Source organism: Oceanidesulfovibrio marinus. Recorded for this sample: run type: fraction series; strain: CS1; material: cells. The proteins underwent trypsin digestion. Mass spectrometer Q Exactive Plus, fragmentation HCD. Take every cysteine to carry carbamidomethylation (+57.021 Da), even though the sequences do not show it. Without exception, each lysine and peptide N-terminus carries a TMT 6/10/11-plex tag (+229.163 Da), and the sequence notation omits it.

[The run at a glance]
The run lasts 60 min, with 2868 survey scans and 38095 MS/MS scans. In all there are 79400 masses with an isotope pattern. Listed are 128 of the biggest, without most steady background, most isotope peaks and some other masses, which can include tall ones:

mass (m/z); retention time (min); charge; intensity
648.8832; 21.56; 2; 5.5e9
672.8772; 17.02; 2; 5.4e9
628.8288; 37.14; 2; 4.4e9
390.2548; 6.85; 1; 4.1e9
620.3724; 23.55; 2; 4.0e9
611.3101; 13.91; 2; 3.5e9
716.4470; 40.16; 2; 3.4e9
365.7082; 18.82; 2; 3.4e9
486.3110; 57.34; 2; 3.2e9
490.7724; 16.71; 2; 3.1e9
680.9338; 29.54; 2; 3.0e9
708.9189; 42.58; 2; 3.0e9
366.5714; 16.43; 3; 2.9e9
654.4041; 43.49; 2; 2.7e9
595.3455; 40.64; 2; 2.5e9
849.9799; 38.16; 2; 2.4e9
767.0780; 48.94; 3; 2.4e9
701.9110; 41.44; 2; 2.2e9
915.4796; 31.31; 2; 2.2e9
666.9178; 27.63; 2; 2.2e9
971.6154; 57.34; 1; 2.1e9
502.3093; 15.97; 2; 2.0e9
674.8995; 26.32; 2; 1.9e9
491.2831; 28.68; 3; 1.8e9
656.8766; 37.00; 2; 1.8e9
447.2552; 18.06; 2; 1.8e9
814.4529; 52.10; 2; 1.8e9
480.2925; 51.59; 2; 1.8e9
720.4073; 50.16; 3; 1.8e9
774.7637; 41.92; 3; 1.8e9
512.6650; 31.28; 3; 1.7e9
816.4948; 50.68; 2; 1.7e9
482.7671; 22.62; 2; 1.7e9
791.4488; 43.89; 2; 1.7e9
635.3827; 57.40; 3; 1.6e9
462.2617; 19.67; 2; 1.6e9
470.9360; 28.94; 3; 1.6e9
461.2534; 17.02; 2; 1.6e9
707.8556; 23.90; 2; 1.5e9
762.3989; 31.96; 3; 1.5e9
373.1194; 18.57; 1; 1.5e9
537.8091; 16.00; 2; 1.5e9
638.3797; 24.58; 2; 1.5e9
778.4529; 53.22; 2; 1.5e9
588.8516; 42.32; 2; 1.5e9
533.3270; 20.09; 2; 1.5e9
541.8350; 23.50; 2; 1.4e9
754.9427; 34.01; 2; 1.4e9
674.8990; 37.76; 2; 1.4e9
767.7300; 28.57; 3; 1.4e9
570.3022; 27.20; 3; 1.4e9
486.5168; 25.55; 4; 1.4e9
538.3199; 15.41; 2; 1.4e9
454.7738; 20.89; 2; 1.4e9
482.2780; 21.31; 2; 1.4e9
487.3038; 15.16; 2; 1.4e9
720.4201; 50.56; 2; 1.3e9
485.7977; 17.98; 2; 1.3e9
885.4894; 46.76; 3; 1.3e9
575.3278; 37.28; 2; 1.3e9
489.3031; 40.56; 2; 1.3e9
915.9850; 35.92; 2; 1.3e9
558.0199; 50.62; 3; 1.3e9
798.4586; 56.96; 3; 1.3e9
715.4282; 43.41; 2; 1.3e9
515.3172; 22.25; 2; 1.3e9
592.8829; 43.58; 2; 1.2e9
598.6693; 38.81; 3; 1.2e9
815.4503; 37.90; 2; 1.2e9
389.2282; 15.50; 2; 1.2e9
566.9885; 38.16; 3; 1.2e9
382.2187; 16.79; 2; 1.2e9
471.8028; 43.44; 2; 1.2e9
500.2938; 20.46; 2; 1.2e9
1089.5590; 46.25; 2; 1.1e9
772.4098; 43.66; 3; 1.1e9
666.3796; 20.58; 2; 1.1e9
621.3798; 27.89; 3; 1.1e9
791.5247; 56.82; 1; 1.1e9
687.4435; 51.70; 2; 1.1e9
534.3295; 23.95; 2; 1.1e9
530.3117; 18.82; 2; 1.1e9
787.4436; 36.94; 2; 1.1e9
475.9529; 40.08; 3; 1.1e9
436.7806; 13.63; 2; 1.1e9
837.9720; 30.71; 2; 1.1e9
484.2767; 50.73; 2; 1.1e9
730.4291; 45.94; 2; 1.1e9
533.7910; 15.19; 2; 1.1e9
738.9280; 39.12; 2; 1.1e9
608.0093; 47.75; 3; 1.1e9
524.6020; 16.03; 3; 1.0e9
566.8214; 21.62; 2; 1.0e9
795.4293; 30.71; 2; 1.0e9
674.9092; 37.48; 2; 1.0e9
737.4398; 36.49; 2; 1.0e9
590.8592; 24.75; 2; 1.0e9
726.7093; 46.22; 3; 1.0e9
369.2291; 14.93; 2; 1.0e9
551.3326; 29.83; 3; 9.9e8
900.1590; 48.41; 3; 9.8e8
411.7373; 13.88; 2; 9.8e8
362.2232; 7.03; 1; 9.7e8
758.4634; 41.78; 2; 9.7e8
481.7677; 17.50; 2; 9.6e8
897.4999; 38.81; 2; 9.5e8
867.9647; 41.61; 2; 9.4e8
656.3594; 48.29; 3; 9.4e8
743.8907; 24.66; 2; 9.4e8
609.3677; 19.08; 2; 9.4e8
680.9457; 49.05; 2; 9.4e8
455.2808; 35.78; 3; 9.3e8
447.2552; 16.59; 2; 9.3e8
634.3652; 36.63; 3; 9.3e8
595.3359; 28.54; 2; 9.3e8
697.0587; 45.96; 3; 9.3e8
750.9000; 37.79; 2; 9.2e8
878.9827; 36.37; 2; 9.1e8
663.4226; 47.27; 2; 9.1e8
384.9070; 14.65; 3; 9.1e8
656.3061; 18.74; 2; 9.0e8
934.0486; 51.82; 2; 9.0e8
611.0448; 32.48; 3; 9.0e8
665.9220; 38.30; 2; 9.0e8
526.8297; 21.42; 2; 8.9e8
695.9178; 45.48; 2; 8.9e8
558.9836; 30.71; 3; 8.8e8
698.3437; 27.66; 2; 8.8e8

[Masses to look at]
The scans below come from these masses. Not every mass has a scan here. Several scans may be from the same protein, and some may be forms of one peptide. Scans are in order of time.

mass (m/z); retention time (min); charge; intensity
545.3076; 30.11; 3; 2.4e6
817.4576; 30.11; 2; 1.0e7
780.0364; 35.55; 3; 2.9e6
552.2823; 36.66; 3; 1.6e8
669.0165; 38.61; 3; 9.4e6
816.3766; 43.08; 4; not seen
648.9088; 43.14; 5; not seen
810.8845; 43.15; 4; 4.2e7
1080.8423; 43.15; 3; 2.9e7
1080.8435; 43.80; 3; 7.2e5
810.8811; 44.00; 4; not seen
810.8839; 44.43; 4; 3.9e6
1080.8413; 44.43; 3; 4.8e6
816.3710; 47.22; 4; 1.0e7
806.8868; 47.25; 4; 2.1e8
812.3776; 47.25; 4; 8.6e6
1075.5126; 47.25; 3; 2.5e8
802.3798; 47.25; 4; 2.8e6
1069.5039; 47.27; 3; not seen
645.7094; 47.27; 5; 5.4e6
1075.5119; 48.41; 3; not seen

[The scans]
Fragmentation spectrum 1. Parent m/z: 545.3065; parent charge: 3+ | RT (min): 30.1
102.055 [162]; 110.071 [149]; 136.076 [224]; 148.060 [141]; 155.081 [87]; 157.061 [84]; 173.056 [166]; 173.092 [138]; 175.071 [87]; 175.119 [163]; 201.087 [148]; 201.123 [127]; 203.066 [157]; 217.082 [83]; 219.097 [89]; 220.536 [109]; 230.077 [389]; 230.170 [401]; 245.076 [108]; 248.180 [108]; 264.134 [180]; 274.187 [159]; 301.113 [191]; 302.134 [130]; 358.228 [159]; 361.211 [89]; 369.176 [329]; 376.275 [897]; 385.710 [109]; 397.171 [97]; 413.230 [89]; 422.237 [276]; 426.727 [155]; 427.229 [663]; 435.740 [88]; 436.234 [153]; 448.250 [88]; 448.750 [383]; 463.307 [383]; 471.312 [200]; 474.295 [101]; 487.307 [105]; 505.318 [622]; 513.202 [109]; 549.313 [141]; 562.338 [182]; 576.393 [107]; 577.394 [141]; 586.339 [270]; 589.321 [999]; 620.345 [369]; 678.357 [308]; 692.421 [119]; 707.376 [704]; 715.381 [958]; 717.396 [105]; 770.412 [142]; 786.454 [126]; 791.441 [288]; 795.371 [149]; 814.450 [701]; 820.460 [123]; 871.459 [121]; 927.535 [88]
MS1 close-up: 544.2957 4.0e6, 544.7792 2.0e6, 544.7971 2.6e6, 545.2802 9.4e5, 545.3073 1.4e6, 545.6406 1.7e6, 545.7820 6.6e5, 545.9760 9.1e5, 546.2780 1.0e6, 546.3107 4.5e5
Assignments:
715.381,b_4
376.275,y_1
707.376,y_4
814.450,b_5
505.318,y_2
230.170,intact tag
620.345,y_3
586.339,b_3
471.312,b_2
102.055,imm. E
358.228,b_1
786.454,a_5
820.460,y_5
487.307,y_2-H2O
927.535,b_6
Proposed sequence: QIN[Deamidated]EVLSDEK
Probability: 99%
Next best: nothing close
Protein: Pyruvate:ferredoxin oxidoreductase (nifJ, A0ABX6NC80)

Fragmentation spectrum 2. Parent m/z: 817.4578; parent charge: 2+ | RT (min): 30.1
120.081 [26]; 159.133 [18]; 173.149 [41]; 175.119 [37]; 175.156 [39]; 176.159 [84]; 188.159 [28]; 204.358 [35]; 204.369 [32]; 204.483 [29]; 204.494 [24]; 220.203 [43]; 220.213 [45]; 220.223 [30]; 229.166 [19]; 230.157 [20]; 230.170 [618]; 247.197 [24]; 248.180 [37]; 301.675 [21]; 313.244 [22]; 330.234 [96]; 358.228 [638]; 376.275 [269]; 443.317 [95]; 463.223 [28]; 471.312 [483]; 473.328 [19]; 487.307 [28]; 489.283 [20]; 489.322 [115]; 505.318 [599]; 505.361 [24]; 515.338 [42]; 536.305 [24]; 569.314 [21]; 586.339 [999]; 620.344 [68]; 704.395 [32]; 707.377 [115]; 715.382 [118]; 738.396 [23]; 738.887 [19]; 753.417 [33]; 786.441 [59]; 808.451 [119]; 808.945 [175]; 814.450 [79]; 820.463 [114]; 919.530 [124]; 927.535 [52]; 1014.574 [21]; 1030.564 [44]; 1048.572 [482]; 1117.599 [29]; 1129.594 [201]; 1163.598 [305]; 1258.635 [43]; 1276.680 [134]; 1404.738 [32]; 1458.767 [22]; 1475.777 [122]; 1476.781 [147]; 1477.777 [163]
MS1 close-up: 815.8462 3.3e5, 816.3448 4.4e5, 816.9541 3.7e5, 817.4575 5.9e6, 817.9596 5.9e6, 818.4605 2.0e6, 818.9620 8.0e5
Same neutral mass as scan 1, in a different charge state and at about the same time. Recurring here: that scan's b_4, b_5, b_6, y_1, y_2, y_3, y_4 and y_5.
Assignments:
586.339,b_3
358.228,b_1
230.170,intact tag
505.318,y_2
471.312,b_2
1048.572,y_7
1163.598,y_8
376.275,y_1
1129.594,b_8
808.945,precursor-NH3++
1276.680,y_9
919.530,y_6
808.451,precursor-H2O++
715.382,b_4
707.377,y_4
820.463,y_5
330.234,a_1
443.317,a_2
814.450,b_5
620.344,y_3
927.535,b_6
1030.564,y_7-H2O
1258.635,b_9
487.307,y_2-H2O
1014.574,b_7
569.314,b_3-NH3
Proposed sequence: QIN[Deamidated]EVLSDEK
Probability: 99%
Next best: nothing close
Protein: Pyruvate:ferredoxin oxidoreductase (nifJ, A0ABX6NC80)

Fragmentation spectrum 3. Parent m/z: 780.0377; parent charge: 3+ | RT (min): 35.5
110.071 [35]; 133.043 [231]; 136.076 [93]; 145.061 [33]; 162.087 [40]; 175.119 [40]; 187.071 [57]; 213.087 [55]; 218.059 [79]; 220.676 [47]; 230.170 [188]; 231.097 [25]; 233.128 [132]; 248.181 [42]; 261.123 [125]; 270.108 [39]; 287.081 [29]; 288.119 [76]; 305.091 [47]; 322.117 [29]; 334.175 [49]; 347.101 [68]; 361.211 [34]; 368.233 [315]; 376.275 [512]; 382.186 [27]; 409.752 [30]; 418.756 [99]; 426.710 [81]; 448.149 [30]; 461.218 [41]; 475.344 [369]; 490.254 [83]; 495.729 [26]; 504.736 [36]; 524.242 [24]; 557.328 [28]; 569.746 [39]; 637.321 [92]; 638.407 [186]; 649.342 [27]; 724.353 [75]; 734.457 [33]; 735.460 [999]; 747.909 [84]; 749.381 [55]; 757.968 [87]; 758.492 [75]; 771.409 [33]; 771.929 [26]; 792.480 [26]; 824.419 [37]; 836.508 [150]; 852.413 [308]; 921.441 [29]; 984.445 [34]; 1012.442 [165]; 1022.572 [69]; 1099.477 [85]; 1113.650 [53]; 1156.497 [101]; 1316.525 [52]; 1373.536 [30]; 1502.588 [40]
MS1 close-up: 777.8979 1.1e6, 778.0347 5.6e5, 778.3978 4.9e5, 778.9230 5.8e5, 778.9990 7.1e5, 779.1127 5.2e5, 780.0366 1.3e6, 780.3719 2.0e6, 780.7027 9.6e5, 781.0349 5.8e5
Assignments:
735.460,y_4
376.275,y_1
475.344,y_2
368.233,y_4++
852.413,b_6
133.043,imm. C(cam)
230.170,intact tag
638.407,y_3
1012.442,b_7
836.508,y_5
233.128,internal-PY-CO
261.123,internal-PY
1156.497,b_9
418.756,y_5++
136.076,imm. Y
637.321,b_3
1099.477,b_8
490.254,b_2
218.059,internal-GC
288.119,internal-GET
724.353,b_4
1022.572,y_7
347.101,internal-CGE
187.071,internal-GE
213.087,internal-ET-H2O
1316.525,b_10
305.091,internal-CSG
1502.588,b_12
270.108,internal-GET-H2O
824.419,a_6
361.211,b_1
984.445,a_7
145.061,internal-SG
1373.536,b_11
448.149,internal-CGET
409.752,y_5-H2O++
287.081,internal-CSG-H2O
231.097,internal-ET
Proposed sequence: MEFSGACSGCGETPYVK
Probability: 99%
Next best: nothing close
Protein: Pyruvate:ferredoxin oxidoreductase (nifJ, A0ABX6NC80)

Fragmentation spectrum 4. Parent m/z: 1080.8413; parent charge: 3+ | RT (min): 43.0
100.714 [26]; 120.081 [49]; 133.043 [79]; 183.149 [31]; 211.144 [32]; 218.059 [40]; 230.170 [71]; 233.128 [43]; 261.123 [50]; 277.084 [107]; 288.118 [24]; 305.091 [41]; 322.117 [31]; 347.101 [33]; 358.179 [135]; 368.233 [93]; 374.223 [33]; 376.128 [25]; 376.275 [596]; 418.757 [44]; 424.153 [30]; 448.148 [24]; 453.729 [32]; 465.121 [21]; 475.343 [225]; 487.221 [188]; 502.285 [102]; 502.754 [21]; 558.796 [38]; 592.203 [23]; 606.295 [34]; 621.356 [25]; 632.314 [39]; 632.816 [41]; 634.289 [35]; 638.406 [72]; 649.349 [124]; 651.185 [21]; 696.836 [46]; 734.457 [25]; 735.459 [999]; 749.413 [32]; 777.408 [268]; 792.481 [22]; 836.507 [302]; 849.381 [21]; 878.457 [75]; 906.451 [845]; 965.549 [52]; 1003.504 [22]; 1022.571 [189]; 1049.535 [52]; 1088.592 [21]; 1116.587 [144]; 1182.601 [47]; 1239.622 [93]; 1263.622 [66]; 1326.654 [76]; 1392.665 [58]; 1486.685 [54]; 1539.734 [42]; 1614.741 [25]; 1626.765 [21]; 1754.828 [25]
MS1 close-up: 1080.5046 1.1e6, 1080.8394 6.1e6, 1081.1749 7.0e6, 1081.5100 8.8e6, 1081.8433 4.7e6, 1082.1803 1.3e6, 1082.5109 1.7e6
Relative to scan 3, the neutral mass is about 902.41 Da heavier. Shared peaks include that scan's y_1, y_2, y_3, y_4, y_4++, y_5, y_5++ and y_7. Moved by the same mass: that scan's b_1 to 1263.622 (b_9 here), b_2 to 1392.665 (b_10 here), b_3 to 1539.734 (b_11 here), b_4 to 1626.765 (b_12 here), b_6 to 1754.828 (b_14 here).
Assignments:
735.459,y_4
906.451,b_6
376.275,y_1
836.507,y_5
777.408,b_5
475.343,y_2
1022.571,y_7
487.221,internal-EPLM[Oxidation]
1116.587,b_8
358.179,internal-PLM[Oxidation]
649.349,b_4
277.084,internal-M[Oxidation]E
502.285,b_3
1239.622,y_9
368.233,y_4++
133.043,imm. C(cam)
1326.654,y_10
878.457,a_6
638.406,y_3
230.170,intact tag
1263.622,b_9
1392.665,b_10
1486.685,y_11
965.549,y_6
261.123,internal-PY
120.081,imm. F
1182.601,y_8
418.757,y_5++
233.128,internal-PY-CO
1539.734,b_11
305.091,internal-CSG
218.059,internal-GC
634.289,internal-PLM[Oxidation]EF
347.101,internal-CGE
374.223,b_2
211.144,internal-PL
749.413,a_5
183.149,internal-PL-CO
424.153,internal-M[Oxidation]EF
1614.741,y_13
376.128,internal-SGAC
621.356,a_4
1754.828,b_14
448.148,internal-CGET
288.118,internal-GET
1003.504,b_7
465.121,internal-CSGC
1626.765,b_12
1088.592,a_8
Proposed sequence: GSQFQEPLM[Oxidation]EFSGACSGCGETPYVK
Probability: 99%
Next best: nothing close
Protein: Pyruvate:ferredoxin oxidoreductase (nifJ, A0ABX6NC80)

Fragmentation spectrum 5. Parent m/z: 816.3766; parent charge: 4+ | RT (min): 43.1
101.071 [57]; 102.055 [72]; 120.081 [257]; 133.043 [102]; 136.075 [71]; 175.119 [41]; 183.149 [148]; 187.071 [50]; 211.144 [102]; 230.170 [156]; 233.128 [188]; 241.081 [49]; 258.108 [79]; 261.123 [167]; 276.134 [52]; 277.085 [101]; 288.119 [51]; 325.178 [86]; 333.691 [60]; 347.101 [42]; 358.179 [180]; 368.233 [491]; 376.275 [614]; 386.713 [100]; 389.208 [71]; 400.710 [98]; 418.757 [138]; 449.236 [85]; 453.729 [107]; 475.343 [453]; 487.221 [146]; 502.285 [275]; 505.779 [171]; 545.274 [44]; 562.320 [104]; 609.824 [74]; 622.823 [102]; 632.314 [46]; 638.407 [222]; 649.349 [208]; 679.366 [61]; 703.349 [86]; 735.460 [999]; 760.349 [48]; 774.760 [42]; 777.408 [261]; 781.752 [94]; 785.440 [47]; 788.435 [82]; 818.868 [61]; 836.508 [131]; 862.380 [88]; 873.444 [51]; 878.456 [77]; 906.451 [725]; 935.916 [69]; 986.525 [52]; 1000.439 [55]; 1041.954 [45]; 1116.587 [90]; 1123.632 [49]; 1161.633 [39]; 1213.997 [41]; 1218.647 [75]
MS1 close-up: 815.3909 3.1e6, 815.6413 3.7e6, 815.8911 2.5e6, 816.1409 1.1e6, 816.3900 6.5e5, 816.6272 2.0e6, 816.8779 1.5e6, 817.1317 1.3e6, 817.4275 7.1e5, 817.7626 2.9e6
Relative to scan 4, this peptide measures about 21.98 Da heavier. Recurring here: that scan's b_8, y_1, y_2, y_3, y_4, y_4++, y_5 and y_5++.
Assignments:
735.460,y_4
906.451,b_6
376.275,y_1
368.233,y_4++
475.343,y_2
502.285,b_3
777.408,b_5
120.081,imm. F
638.407,y_3
649.349,b_4
233.128,internal-PY-CO
358.179,internal-PLM[Oxidation]
261.123,internal-PY
230.170,intact tag
183.149,internal-PL-CO
487.221,internal-EPLM[Oxidation]
418.757,y_5++
836.508,y_5
133.043,imm. C(cam)
211.144,internal-PL
277.085,internal-M[Oxidation]E
1116.587,b_8
862.380,y_14++
258.108,internal-QE
878.456,a_6
102.055,imm. E
136.075,imm. Y
935.916,y_15++
818.868,y_13++
101.071,imm. Q
1000.439,y_16++
276.134,internal-QF
Proposed sequence: GSQFQEPLM[Oxidation]EFSGACSGCGETPYVK plus a sodium ion in place of a proton (+21.982 Da), site not determined
Probability: 90%
Next best: nothing close
Protein: Pyruvate:ferredoxin oxidoreductase (nifJ, A0ABX6NC80)

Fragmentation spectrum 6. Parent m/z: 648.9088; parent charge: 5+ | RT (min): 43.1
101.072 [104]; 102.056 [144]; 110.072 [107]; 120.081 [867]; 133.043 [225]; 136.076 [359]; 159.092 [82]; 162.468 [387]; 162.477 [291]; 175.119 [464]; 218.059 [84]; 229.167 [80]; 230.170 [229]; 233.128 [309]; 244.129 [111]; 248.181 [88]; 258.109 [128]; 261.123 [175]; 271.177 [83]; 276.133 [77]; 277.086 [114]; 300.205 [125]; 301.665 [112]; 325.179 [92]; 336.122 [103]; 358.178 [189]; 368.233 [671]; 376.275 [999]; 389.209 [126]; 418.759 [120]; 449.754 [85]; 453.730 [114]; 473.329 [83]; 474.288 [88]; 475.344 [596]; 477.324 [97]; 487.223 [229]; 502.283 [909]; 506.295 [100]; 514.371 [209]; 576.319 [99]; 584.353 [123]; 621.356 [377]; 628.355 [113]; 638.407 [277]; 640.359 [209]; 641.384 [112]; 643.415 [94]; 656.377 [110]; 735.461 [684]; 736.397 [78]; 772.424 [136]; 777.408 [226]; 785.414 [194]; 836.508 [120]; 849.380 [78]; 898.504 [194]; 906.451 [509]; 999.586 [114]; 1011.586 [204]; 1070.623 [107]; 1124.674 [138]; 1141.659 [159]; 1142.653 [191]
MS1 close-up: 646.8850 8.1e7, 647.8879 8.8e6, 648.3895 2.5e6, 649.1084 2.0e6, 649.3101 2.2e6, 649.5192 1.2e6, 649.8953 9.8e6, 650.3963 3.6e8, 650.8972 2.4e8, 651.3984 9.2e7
The same neutral mass as scan 4, at another charge and at about the same time. Shared peaks include scan 4's b_6, y_1, y_2, y_3, y_4, y_4++, y_5 and y_5++.
Assignments:
376.275,y_1
502.283,b_3
120.081,imm. F
735.461,y_4
368.233,y_4++
475.344,y_2
906.451,b_6
136.076,imm. Y
233.128,internal-PY-CO
638.407,y_3
230.170,intact tag
487.223,internal-EPLM[Oxidation]
777.408,b_5
133.043,imm. C(cam)
358.178,internal-PLM[Oxidation]
261.123,internal-PY
102.056,imm. E
258.109,internal-QE
418.759,y_5++
836.508,y_5
277.086,internal-M[Oxidation]E
101.072,imm. Q
474.288,a_3
218.059,internal-GC
276.133,internal-QF
Proposed sequence: GSQFQEPLM[Oxidation]EFSGACSGCGETPYVK
Probability: 90%
Next best: nothing close
Protein: Pyruvate:ferredoxin oxidoreductase (nifJ, A0ABX6NC80)

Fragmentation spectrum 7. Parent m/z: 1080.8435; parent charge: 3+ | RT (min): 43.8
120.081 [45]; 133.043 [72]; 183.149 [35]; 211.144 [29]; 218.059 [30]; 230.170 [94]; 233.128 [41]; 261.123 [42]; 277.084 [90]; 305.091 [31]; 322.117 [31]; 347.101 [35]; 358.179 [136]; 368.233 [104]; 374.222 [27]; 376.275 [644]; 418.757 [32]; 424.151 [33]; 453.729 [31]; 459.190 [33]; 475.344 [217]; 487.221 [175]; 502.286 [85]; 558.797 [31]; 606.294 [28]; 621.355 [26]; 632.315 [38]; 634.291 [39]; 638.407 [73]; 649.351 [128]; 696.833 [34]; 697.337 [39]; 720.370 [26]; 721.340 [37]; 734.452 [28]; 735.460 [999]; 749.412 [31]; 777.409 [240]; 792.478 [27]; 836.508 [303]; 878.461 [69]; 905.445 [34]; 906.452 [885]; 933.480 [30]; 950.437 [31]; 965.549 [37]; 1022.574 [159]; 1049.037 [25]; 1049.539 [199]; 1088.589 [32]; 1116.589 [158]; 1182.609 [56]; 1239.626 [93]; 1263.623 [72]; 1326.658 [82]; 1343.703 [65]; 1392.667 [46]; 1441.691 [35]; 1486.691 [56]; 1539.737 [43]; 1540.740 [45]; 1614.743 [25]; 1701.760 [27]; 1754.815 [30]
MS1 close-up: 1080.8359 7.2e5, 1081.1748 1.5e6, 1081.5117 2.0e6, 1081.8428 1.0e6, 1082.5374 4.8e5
The same neutral mass as scan 6, in a different charge state. Recurring here: scan 6's b_6, y_1, y_2, y_3, y_4, y_4++, y_5 and y_5++.
Assignments:
735.460,y_4
906.452,b_6
376.275,y_1
836.508,y_5
777.409,b_5
475.344,y_2
487.221,internal-EPLM[Oxidation]
1022.574,y_7
1116.589,b_8
358.179,internal-PLM[Oxidation]
649.351,b_4
368.233,y_4++
230.170,intact tag
1239.626,y_9
277.084,internal-M[Oxidation]E
502.286,b_3
1326.658,y_10
638.407,y_3
133.043,imm. C(cam)
1263.623,b_9
878.461,a_6
1486.691,y_11
1182.609,y_8
1392.667,b_10
1540.740,b_11 isotope
120.081,imm. F
1539.737,b_11
261.123,internal-PY
233.128,internal-PY-CO
634.291,internal-PLM[Oxidation]EF
965.549,y_6
347.101,internal-CGE
183.149,internal-PL-CO
424.151,internal-M[Oxidation]EF
418.757,y_5++
1088.589,a_8
749.412,a_5
305.091,internal-CSG
218.059,internal-GC
1754.815,b_14
211.144,internal-PL
374.222,b_2
621.355,a_4
1614.743,y_13
Proposed sequence: GSQFQEPLM[Oxidation]EFSGACSGCGETPYVK
Probability: 99%
Next best: nothing close
Protein: Pyruvate:ferredoxin oxidoreductase (nifJ, A0ABX6NC80)

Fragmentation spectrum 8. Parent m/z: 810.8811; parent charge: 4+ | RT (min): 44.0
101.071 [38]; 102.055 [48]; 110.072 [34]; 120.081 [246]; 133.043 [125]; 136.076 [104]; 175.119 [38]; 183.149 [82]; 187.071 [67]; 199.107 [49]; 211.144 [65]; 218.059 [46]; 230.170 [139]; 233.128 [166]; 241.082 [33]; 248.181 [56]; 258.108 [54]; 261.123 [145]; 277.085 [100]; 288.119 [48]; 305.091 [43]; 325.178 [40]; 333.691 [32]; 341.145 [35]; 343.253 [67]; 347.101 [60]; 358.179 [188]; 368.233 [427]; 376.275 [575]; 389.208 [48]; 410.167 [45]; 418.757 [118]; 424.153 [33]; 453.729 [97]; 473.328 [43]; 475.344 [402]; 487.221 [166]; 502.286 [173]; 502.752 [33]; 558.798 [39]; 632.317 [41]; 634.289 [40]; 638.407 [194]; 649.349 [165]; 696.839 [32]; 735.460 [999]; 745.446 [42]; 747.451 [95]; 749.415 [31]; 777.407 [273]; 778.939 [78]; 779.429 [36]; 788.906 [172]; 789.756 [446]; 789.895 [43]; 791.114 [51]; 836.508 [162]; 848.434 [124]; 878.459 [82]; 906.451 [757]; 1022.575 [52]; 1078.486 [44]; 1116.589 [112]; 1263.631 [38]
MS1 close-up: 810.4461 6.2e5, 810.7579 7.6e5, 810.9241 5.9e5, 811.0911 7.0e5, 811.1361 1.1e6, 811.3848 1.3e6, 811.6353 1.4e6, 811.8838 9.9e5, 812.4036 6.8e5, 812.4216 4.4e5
The same neutral mass as scan 4, at another charge. Recurring here: that scan's y_1, y_2, y_3, y_4, y_4++, y_5, y_5++ and y_7.
Assignments:
735.460,y_4
906.451,b_6
376.275,y_1
368.233,y_4++
475.344,y_2
777.407,b_5
120.081,imm. F
638.407,y_3
358.179,internal-PLM[Oxidation]
502.286,b_3
487.221,internal-EPLM[Oxidation]
233.128,internal-PY-CO
649.349,b_4
836.508,y_5
261.123,internal-PY
230.170,intact tag
133.043,imm. C(cam)
418.757,y_5++
1116.589,b_8
136.076,imm. Y
277.085,internal-M[Oxidation]E
183.149,internal-PL-CO
878.459,a_6
187.071,internal-GE
211.144,internal-PL
347.101,internal-CGE
258.108,internal-QE
1022.575,y_7
199.107,internal-TP
288.119,internal-GET
102.055,imm. E
218.059,internal-GC
305.091,internal-CSG
634.289,internal-PLM[Oxidation]EF
1263.631,b_9
101.071,imm. Q
424.153,internal-M[Oxidation]EF
749.415,a_5
Proposed sequence: GSQFQEPLM[Oxidation]EFSGACSGCGETPYVK
Probability: 99%
Next best: nothing close
Protein: Pyruvate:ferredoxin oxidoreductase (nifJ, A0ABX6NC80)

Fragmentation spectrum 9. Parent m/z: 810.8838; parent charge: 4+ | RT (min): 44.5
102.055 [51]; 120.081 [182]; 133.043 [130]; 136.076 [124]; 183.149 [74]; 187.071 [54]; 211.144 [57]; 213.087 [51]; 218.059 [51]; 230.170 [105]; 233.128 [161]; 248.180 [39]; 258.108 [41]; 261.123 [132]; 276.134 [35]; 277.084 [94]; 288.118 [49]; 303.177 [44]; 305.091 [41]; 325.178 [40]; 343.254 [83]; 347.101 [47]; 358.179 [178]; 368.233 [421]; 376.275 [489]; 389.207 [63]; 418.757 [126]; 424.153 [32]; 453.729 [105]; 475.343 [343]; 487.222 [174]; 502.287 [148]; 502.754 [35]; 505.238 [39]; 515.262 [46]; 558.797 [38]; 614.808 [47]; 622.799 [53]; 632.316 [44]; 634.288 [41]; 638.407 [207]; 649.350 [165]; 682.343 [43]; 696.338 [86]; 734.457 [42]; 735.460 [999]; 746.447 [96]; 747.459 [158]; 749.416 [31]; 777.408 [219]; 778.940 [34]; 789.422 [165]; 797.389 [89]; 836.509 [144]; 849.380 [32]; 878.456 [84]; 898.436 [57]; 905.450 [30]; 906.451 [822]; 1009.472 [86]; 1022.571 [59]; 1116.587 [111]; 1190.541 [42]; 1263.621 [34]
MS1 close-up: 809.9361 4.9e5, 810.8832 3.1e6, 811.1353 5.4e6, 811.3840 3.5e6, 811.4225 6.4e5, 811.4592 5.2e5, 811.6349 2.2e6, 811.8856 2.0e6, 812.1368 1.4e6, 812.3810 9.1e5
Same neutral mass as scan 6, at another charge. Shared peaks include scan 6's b_6, y_1, y_2, y_3, y_4, y_4++, y_5 and y_5++.
Assignments:
735.460,y_4
906.451,b_6
376.275,y_1
368.233,y_4++
475.343,y_2
777.408,b_5
638.407,y_3
120.081,imm. F
358.179,internal-PLM[Oxidation]
487.222,internal-EPLM[Oxidation]
649.350,b_4
233.128,internal-PY-CO
502.287,b_3
836.509,y_5
261.123,internal-PY
133.043,imm. C(cam)
418.757,y_5++
136.076,imm. Y
1116.587,b_8
230.170,intact tag
277.084,internal-M[Oxidation]E
878.456,a_6
183.149,internal-PL-CO
1022.571,y_7
211.144,internal-PL
187.071,internal-GE
218.059,internal-GC
102.055,imm. E
288.118,internal-GET
347.101,internal-CGE
634.288,internal-PLM[Oxidation]EF
305.091,internal-CSG
258.108,internal-QE
276.134,internal-QF
1263.621,b_9
424.153,internal-M[Oxidation]EF
749.416,a_5
Proposed sequence: GSQFQEPLM[Oxidation]EFSGACSGCGETPYVK
Probability: 99%
Next best: nothing close
Protein: Pyruvate:ferredoxin oxidoreductase (nifJ, A0ABX6NC80)

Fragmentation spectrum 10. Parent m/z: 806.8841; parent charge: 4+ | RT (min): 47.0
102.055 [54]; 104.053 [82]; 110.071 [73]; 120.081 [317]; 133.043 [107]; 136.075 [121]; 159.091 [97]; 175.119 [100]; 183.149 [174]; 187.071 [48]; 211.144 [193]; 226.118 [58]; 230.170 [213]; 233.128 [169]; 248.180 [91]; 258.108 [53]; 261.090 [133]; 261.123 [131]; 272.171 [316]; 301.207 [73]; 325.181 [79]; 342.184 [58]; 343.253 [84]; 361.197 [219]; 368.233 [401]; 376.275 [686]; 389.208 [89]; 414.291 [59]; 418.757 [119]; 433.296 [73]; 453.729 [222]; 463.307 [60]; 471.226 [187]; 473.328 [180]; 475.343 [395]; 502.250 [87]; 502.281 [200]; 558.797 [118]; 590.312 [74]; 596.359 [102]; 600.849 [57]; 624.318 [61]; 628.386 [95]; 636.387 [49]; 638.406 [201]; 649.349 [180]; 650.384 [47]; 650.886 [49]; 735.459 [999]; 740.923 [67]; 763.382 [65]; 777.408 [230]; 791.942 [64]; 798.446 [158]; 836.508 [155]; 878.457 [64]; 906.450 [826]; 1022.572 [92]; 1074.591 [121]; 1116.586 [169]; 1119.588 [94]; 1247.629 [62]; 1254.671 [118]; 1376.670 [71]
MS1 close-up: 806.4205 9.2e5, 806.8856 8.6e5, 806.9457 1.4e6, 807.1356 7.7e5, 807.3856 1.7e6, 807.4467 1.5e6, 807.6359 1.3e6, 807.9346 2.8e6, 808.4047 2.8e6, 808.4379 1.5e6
Compared with scan 8, the neutral mass is about 15.99 Da lighter. The peaks in common include scan 8's y_1, y_2, y_3, y_4, y_4++, y_5, y_5++ and y_7. Moved by the same mass: that scan's b_9 to 1247.629.
Assignments:
735.459,y_4
906.450,b_6
376.275,y_1
368.233,y_4++
475.343,y_2
120.081,imm. F
777.408,b_5
230.170,intact tag
638.406,y_3
502.281,b_3
211.144,internal-PL
471.226,internal-EPLM
649.349,b_4
183.149,internal-PL-CO
1116.586,b_8
233.128,internal-PY-CO
836.508,y_5
261.090,internal-ME
261.123,internal-PY
136.075,imm. Y
418.757,y_5++
133.043,imm. C(cam)
1022.572,y_7
104.053,imm. M
1376.670,b_10
878.457,a_6
1247.629,b_9
342.184,internal-PLM
102.055,imm. E
258.108,internal-QE
187.071,internal-GE
Proposed sequence: GSQFQEPLMEFSGACSGCGETPYVK
Probability: 99%
Next best: nothing close
Protein: Pyruvate:ferredoxin oxidoreductase (nifJ, A0ABX6NC80)

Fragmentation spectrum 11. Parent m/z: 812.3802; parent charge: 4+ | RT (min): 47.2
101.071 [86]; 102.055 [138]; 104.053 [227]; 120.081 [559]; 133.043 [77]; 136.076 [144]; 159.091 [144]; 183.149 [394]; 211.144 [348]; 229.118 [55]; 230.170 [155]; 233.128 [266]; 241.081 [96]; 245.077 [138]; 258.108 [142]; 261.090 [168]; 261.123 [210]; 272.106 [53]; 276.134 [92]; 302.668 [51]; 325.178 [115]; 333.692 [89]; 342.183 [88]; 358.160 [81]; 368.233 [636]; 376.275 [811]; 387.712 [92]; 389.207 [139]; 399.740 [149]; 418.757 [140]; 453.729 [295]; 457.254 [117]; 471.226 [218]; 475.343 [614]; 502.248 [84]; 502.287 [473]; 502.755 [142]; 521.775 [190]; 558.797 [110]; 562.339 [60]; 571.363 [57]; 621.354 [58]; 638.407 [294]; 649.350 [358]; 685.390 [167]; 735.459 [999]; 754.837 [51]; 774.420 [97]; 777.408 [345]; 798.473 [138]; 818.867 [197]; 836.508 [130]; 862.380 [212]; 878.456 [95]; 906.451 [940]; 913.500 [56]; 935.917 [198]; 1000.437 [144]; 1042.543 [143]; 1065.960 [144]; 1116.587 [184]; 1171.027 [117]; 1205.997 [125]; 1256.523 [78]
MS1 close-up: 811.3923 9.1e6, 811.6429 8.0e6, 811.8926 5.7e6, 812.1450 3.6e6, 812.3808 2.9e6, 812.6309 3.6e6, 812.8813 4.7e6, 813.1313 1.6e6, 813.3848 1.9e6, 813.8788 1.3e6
Compared with scan 5, the neutral mass is about 15.99 Da lighter. The peaks in common include scan 5's y_4, y_4++, y_5, y_5++, y_13++, y_14++, y_15++ and y_16++.
Assignments:
735.459,y_4
906.451,b_6
376.275,y_1
368.233,y_4++
475.343,y_2
120.081,imm. F
502.287,b_3
183.149,internal-PL-CO
649.350,b_4
211.144,internal-PL
777.408,b_5
638.407,y_3
233.128,internal-PY-CO
104.053,imm. M
471.226,internal-EPLM
862.380,y_14++
261.123,internal-PY
935.917,y_15++
818.867,y_13++
1116.587,b_8
261.090,internal-ME
230.170,intact tag
1000.437,y_16++
136.076,imm. Y
1065.960,y_17++
258.108,internal-QE
418.757,y_5++
102.055,imm. E
836.508,y_5
1171.027,y_19++
878.456,a_6
276.134,internal-QF
342.183,internal-PLM
101.071,imm. Q
133.043,imm. C(cam)
621.354,a_4
754.837,y_11++
Proposed sequence: GSQFQEPLMEFSGACSGCGETPYVK + a sodium ion in place of a proton (+21.982 Da) (site open)
Probability: 90%
Next best: nothing close
Protein: Pyruvate:ferredoxin oxidoreductase (nifJ, A0ABX6NC80)

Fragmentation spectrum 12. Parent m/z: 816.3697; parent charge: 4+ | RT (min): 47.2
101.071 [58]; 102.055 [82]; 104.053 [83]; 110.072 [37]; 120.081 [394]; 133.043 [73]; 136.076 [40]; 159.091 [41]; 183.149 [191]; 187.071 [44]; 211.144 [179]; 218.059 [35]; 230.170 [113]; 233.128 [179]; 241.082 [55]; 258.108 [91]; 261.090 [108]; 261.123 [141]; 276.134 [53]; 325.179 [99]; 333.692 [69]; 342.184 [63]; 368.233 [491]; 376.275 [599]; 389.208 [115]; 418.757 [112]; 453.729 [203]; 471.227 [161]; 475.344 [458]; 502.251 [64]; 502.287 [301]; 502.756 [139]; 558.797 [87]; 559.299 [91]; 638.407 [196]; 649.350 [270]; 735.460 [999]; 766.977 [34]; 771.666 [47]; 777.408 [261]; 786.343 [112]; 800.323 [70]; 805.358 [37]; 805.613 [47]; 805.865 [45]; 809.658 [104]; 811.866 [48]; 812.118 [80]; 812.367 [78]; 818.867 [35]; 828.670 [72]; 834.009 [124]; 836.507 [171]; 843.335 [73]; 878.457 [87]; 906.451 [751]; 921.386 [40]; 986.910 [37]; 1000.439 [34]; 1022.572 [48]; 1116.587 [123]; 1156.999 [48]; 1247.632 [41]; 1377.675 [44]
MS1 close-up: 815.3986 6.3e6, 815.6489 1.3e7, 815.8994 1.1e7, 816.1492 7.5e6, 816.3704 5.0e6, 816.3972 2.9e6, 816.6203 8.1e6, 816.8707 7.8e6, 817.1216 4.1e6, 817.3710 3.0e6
Relative to scan 10, this peptide measures about 37.94 Da heavier. Recurring here: that scan's b_9, y_1, y_2, y_3, y_4, y_4++, y_5 and y_5++.
Assignments:
735.460,y_4
906.451,b_6
376.275,y_1
368.233,y_4++
475.344,y_2
120.081,imm. F
649.350,b_4
777.408,b_5
638.407,y_3
183.149,internal-PL-CO
211.144,internal-PL
233.128,internal-PY-CO
836.507,y_5
471.227,internal-EPLM
261.123,internal-PY
1116.587,b_8
230.170,intact tag
418.757,y_5++
261.090,internal-ME
258.108,internal-QE
878.457,a_6
104.053,imm. M
102.055,imm. E
812.118,precursor-NH3++++
812.367,precursor-NH3++++ isotope
133.043,imm. C(cam)
502.251,y_6++
342.184,internal-PLM
101.071,imm. Q
276.134,internal-QF
811.866,precursor-H2O++++
1247.632,b_9
136.076,imm. Y
218.059,internal-GC
Proposed sequence: GSQFQEPLMEFSGACSGCGETPYVK with a calcium ion in place of two protons (+37.947 Da); the site is not settled
Probability: 90%
Next best: nothing close
Protein: Pyruvate:ferredoxin oxidoreductase (nifJ, A0ABX6NC80)

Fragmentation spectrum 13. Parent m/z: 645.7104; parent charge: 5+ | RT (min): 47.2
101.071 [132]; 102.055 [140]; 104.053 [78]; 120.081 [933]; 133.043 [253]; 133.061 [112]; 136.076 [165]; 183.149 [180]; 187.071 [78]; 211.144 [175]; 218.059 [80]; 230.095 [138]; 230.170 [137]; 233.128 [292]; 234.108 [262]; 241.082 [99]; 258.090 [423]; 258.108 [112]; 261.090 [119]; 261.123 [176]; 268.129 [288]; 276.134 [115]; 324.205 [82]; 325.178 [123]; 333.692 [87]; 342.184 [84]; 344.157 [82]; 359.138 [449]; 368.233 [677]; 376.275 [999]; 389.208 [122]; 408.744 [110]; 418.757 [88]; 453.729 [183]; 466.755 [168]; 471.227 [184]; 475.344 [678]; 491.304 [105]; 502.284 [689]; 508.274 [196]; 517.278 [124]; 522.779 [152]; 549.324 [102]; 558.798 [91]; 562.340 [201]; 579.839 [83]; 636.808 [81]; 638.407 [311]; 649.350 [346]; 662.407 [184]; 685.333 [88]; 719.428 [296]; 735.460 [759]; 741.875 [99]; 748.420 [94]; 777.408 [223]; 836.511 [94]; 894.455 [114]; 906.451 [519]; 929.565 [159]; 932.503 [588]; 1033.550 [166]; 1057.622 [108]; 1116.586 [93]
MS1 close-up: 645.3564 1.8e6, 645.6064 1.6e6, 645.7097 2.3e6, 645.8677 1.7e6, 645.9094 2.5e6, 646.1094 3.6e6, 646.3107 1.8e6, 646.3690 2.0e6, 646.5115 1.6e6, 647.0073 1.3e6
The same neutral mass as scan 10, in a different charge state and at about the same time. Recurring here: scan 10's b_8, y_1, y_2, y_3, y_4, y_4++, y_5 and y_5++.
Assignments:
376.275,y_1
120.081,imm. F
735.460,y_4
502.284,b_3
475.344,y_2
368.233,y_4++
906.451,b_6
649.350,b_4
638.407,y_3
233.128,internal-PY-CO
133.043,imm. C(cam)
777.408,b_5
471.227,internal-EPLM
183.149,internal-PL-CO
261.123,internal-PY
211.144,internal-PL
136.076,imm. Y
102.055,imm. E
230.170,intact tag
101.071,imm. Q
261.090,internal-ME
276.134,internal-QF
258.108,internal-QE
836.511,y_5
1116.586,b_8
418.757,y_5++
342.184,internal-PLM
218.059,internal-GC
104.053,imm. M
187.071,internal-GE
Proposed sequence: GSQFQEPLMEFSGACSGCGETPYVK
Probability: 90%
Next best: nothing close
Protein: Pyruvate:ferredoxin oxidoreductase (nifJ, A0ABX6NC80)

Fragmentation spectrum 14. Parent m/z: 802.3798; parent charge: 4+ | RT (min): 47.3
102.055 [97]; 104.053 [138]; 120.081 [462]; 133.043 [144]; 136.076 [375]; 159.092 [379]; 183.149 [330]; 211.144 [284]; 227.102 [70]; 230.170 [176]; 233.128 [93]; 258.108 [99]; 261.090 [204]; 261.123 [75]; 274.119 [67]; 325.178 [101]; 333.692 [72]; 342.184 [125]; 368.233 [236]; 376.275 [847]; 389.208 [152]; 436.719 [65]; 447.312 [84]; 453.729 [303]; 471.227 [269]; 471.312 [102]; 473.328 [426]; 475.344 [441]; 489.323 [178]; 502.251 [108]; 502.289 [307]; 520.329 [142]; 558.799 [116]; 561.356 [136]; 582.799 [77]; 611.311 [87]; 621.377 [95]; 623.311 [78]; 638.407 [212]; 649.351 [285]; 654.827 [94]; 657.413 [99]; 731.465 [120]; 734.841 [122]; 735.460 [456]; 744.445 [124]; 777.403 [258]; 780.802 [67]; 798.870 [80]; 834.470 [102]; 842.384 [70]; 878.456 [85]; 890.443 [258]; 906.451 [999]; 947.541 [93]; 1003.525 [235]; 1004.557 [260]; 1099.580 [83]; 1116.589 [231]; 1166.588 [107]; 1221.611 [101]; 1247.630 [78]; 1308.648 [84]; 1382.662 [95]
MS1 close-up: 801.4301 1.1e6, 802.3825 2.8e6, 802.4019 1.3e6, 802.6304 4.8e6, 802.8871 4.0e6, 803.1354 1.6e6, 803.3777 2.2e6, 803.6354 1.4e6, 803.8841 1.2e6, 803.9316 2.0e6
Compared with scan 10, the neutral mass is about 18.02 Da lighter. The peaks in common include that scan's b_6, b_8, b_9, y_1, y_2, y_3, y_4 and y_4++. Shifted by that mass: that scan's y_7 to 1004.557.
Assignments:
906.451,b_6
376.275,y_1
120.081,imm. F
735.460,y_4
475.344,y_2
136.076,imm. Y
183.149,internal-PL-CO
649.351,b_4
211.144,internal-PL
471.227,internal-EPLM
1004.557,y_7
777.403,b_5
368.233,y_4++
1116.589,b_8
638.407,y_3
261.090,internal-ME
230.170,intact tag
133.043,imm. C(cam)
104.053,imm. M
342.184,internal-PLM
734.841,y_11++
1221.611,y_9
258.108,internal-QE
102.055,imm. E
621.377,y_3-NH3
654.827,y_10++
947.541,y_6
233.128,internal-PY-CO
611.311,y_9++
878.456,a_6
1308.648,y_10
798.870,y_13++
1247.630,b_9
582.799,y_8++
261.123,internal-PY
227.102,internal-EP
842.384,y_14++
Proposed sequence: GSQFQEPLMEFSGACSGCGET[Dehydrated]PYVK
Probability: 60%
Next best: GSQFQEPLMEFSGACSGCGE[Dehydrated]TPYVK (confidence 30%)
The peaks do not settle the modification site.
Protein: Pyruvate:ferredoxin oxidoreductase (nifJ, A0ABX6NC80)

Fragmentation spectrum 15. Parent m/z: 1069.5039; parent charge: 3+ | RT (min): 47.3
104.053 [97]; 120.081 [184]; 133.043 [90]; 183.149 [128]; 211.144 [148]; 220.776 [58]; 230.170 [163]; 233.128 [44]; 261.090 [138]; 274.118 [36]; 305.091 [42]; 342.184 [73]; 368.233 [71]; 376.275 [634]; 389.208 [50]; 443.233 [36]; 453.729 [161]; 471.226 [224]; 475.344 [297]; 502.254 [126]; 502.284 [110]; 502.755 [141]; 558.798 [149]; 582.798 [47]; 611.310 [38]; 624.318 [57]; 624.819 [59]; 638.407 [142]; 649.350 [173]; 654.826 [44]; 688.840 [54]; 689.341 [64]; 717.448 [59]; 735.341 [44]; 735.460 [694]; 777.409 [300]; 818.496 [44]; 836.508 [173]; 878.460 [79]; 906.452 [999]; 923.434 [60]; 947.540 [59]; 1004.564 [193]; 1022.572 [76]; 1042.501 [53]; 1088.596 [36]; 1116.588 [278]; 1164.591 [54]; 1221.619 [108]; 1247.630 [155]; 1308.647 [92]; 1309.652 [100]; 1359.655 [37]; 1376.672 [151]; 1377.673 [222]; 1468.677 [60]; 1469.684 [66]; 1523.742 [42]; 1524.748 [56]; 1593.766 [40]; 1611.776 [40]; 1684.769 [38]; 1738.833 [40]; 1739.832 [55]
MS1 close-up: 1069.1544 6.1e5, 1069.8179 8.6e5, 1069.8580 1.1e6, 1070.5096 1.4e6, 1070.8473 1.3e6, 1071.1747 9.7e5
Compared with scan 10, the neutral mass is about 18.02 Da lighter. The peaks in common include scan 10's b_9, b_10, y_1, y_2, y_3, y_4, y_4++ and y_5. Shifted by that mass: that scan's y_7 to 1004.564.
Assignments:
906.452,b_6
735.460,y_4
376.275,y_1
777.409,b_5
475.344,y_2
1116.588,b_8
471.226,internal-EPLM
1377.673,b_10 isotope
1004.564,y_7
120.081,imm. F
836.508,y_5
649.350,b_4
230.170,intact tag
1247.630,b_9
1376.672,b_10
211.144,internal-PL
638.407,y_3
261.090,internal-ME
183.149,internal-PL-CO
502.284,b_3
1221.619,y_9
1309.652,y_10 isotope
104.053,imm. M
1308.647,y_10
133.043,imm. C(cam)
878.460,a_6
342.184,internal-PLM
368.233,y_4++
1469.684,y_11 isotope
1468.677,y_11
717.448,y_4-H2O
947.540,y_6
1524.748,b_11 isotope
1739.832,b_14 isotope
1164.591,y_8
582.798,y_8++
818.496,y_5-H2O
654.826,y_10++
305.091,internal-CSG
1523.742,b_11
1738.833,b_14
611.310,y_9++
1359.655,b_10-NH3
1088.596,a_8
Proposed sequence: GSQFQEPLMEFSGACSGCGE[Dehydrated]TPYVK
Probability: 80%
Next best: GSQFQEPLMEFSGACSGCGET[Dehydrated]PYVK (confidence 10%)
The peaks do not settle the modification site.
Protein: Pyruvate:ferredoxin oxidoreductase (nifJ, A0ABX6NC80)

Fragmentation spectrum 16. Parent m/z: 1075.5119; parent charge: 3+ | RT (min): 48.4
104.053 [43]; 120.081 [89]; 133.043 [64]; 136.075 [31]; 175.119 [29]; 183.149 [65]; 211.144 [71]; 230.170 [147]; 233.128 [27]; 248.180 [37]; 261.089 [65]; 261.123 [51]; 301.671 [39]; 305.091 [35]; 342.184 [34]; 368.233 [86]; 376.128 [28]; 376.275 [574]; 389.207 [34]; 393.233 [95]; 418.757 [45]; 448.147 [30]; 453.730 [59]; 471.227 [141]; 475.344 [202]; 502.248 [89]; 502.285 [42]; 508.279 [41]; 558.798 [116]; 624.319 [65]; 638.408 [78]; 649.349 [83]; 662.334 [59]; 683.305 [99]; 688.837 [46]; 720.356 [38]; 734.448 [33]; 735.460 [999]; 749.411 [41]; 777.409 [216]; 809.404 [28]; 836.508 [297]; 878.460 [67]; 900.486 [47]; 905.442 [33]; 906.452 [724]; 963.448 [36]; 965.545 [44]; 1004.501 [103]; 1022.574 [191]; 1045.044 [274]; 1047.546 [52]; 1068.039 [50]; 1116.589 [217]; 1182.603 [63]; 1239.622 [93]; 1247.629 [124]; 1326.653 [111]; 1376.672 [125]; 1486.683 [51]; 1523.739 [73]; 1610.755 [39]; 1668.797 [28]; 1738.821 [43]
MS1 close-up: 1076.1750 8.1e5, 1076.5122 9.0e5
Same neutral mass as scan 13, at another charge. The peaks in common include scan 13's b_8, y_1, y_2, y_3, y_4, y_4++, y_5 and y_5++.
Assignments:
735.460,y_4
906.452,b_6
376.275,y_1
836.508,y_5
1116.589,b_8
777.409,b_5
475.344,y_2
1022.574,y_7
230.170,intact tag
471.227,internal-EPLM
1376.672,b_10
1247.629,b_9
1326.653,y_10
1239.622,y_9
120.081,imm. F
368.233,y_4++
649.349,b_4
638.408,y_3
1523.739,b_11
211.144,internal-PL
878.460,a_6
261.089,internal-ME
183.149,internal-PL-CO
133.043,imm. C(cam)
1182.603,y_8
1486.683,y_11
261.123,internal-PY
418.757,y_5++
965.545,y_6
104.053,imm. M
1738.821,b_14
502.285,b_3
749.411,a_5
305.091,internal-CSG
342.184,internal-PLM
136.075,imm. Y
448.147,internal-CGET
376.128,internal-SGAC
233.128,internal-PY-CO
Proposed sequence: GSQFQEPLMEFSGACSGCGETPYVK
Probability: 99%
Next best: nothing close
Protein: Pyruvate:ferredoxin oxidoreductase (nifJ, A0ABX6NC80)

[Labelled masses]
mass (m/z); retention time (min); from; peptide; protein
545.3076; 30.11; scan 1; QIN[Deamidated]EVLSDEK; nifJ
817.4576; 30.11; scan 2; QIN[Deamidated]EVLSDEK; nifJ
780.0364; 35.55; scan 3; MEFSGACSGCGETPYVK; nifJ
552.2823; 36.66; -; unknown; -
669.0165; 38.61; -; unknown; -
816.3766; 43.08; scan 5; GSQFQEPLM[Oxidation]EFSGACSGCGETPYVK and a sodium ion in place of a proton (+21.982 Da), position not fixed by the fragments; nifJ
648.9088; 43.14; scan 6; GSQFQEPLM[Oxidation]EFSGACSGCGETPYVK; nifJ
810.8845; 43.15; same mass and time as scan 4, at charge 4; GSQFQEPLM[Oxidation]EFSGACSGCGETPYVK; nifJ
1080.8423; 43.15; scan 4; GSQFQEPLM[Oxidation]EFSGACSGCGETPYVK; nifJ
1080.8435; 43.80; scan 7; GSQFQEPLM[Oxidation]EFSGACSGCGETPYVK; nifJ
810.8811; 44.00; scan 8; GSQFQEPLM[Oxidation]EFSGACSGCGETPYVK; nifJ
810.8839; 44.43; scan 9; GSQFQEPLM[Oxidation]EFSGACSGCGETPYVK; nifJ
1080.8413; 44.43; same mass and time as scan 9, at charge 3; GSQFQEPLM[Oxidation]EFSGACSGCGETPYVK; nifJ
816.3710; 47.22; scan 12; GSQFQEPLMEFSGACSGCGETPYVK + a calcium ion in place of two protons (+37.947 Da) (site open); nifJ
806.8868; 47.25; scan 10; GSQFQEPLMEFSGACSGCGETPYVK; nifJ
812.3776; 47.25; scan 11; GSQFQEPLMEFSGACSGCGETPYVK + a sodium ion in place of a proton (+21.982 Da) (site open); nifJ
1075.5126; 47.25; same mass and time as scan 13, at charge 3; GSQFQEPLMEFSGACSGCGETPYVK; nifJ
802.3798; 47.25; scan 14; GSQFQEPLMEFSGACSGCGET[Dehydrated]PYVK (site uncertain); nifJ
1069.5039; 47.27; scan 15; GSQFQEPLMEFSGACSGCGE[Dehydrated]TPYVK (site uncertain); nifJ
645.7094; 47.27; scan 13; GSQFQEPLMEFSGACSGCGETPYVK; nifJ
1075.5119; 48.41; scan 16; GSQFQEPLMEFSGACSGCGETPYVK; nifJ

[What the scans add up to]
- Scans 1, 2, 3, 4, 5, 6, 7, 8, 9, 10, 11, 12, 13, 14, 15 and 16: 3 peptides of Pyruvate:ferredoxin oxidoreductase (nifJ, A0ABX6NC80). These scans cover residues 795-819 and 890-899 of its 1219 residues.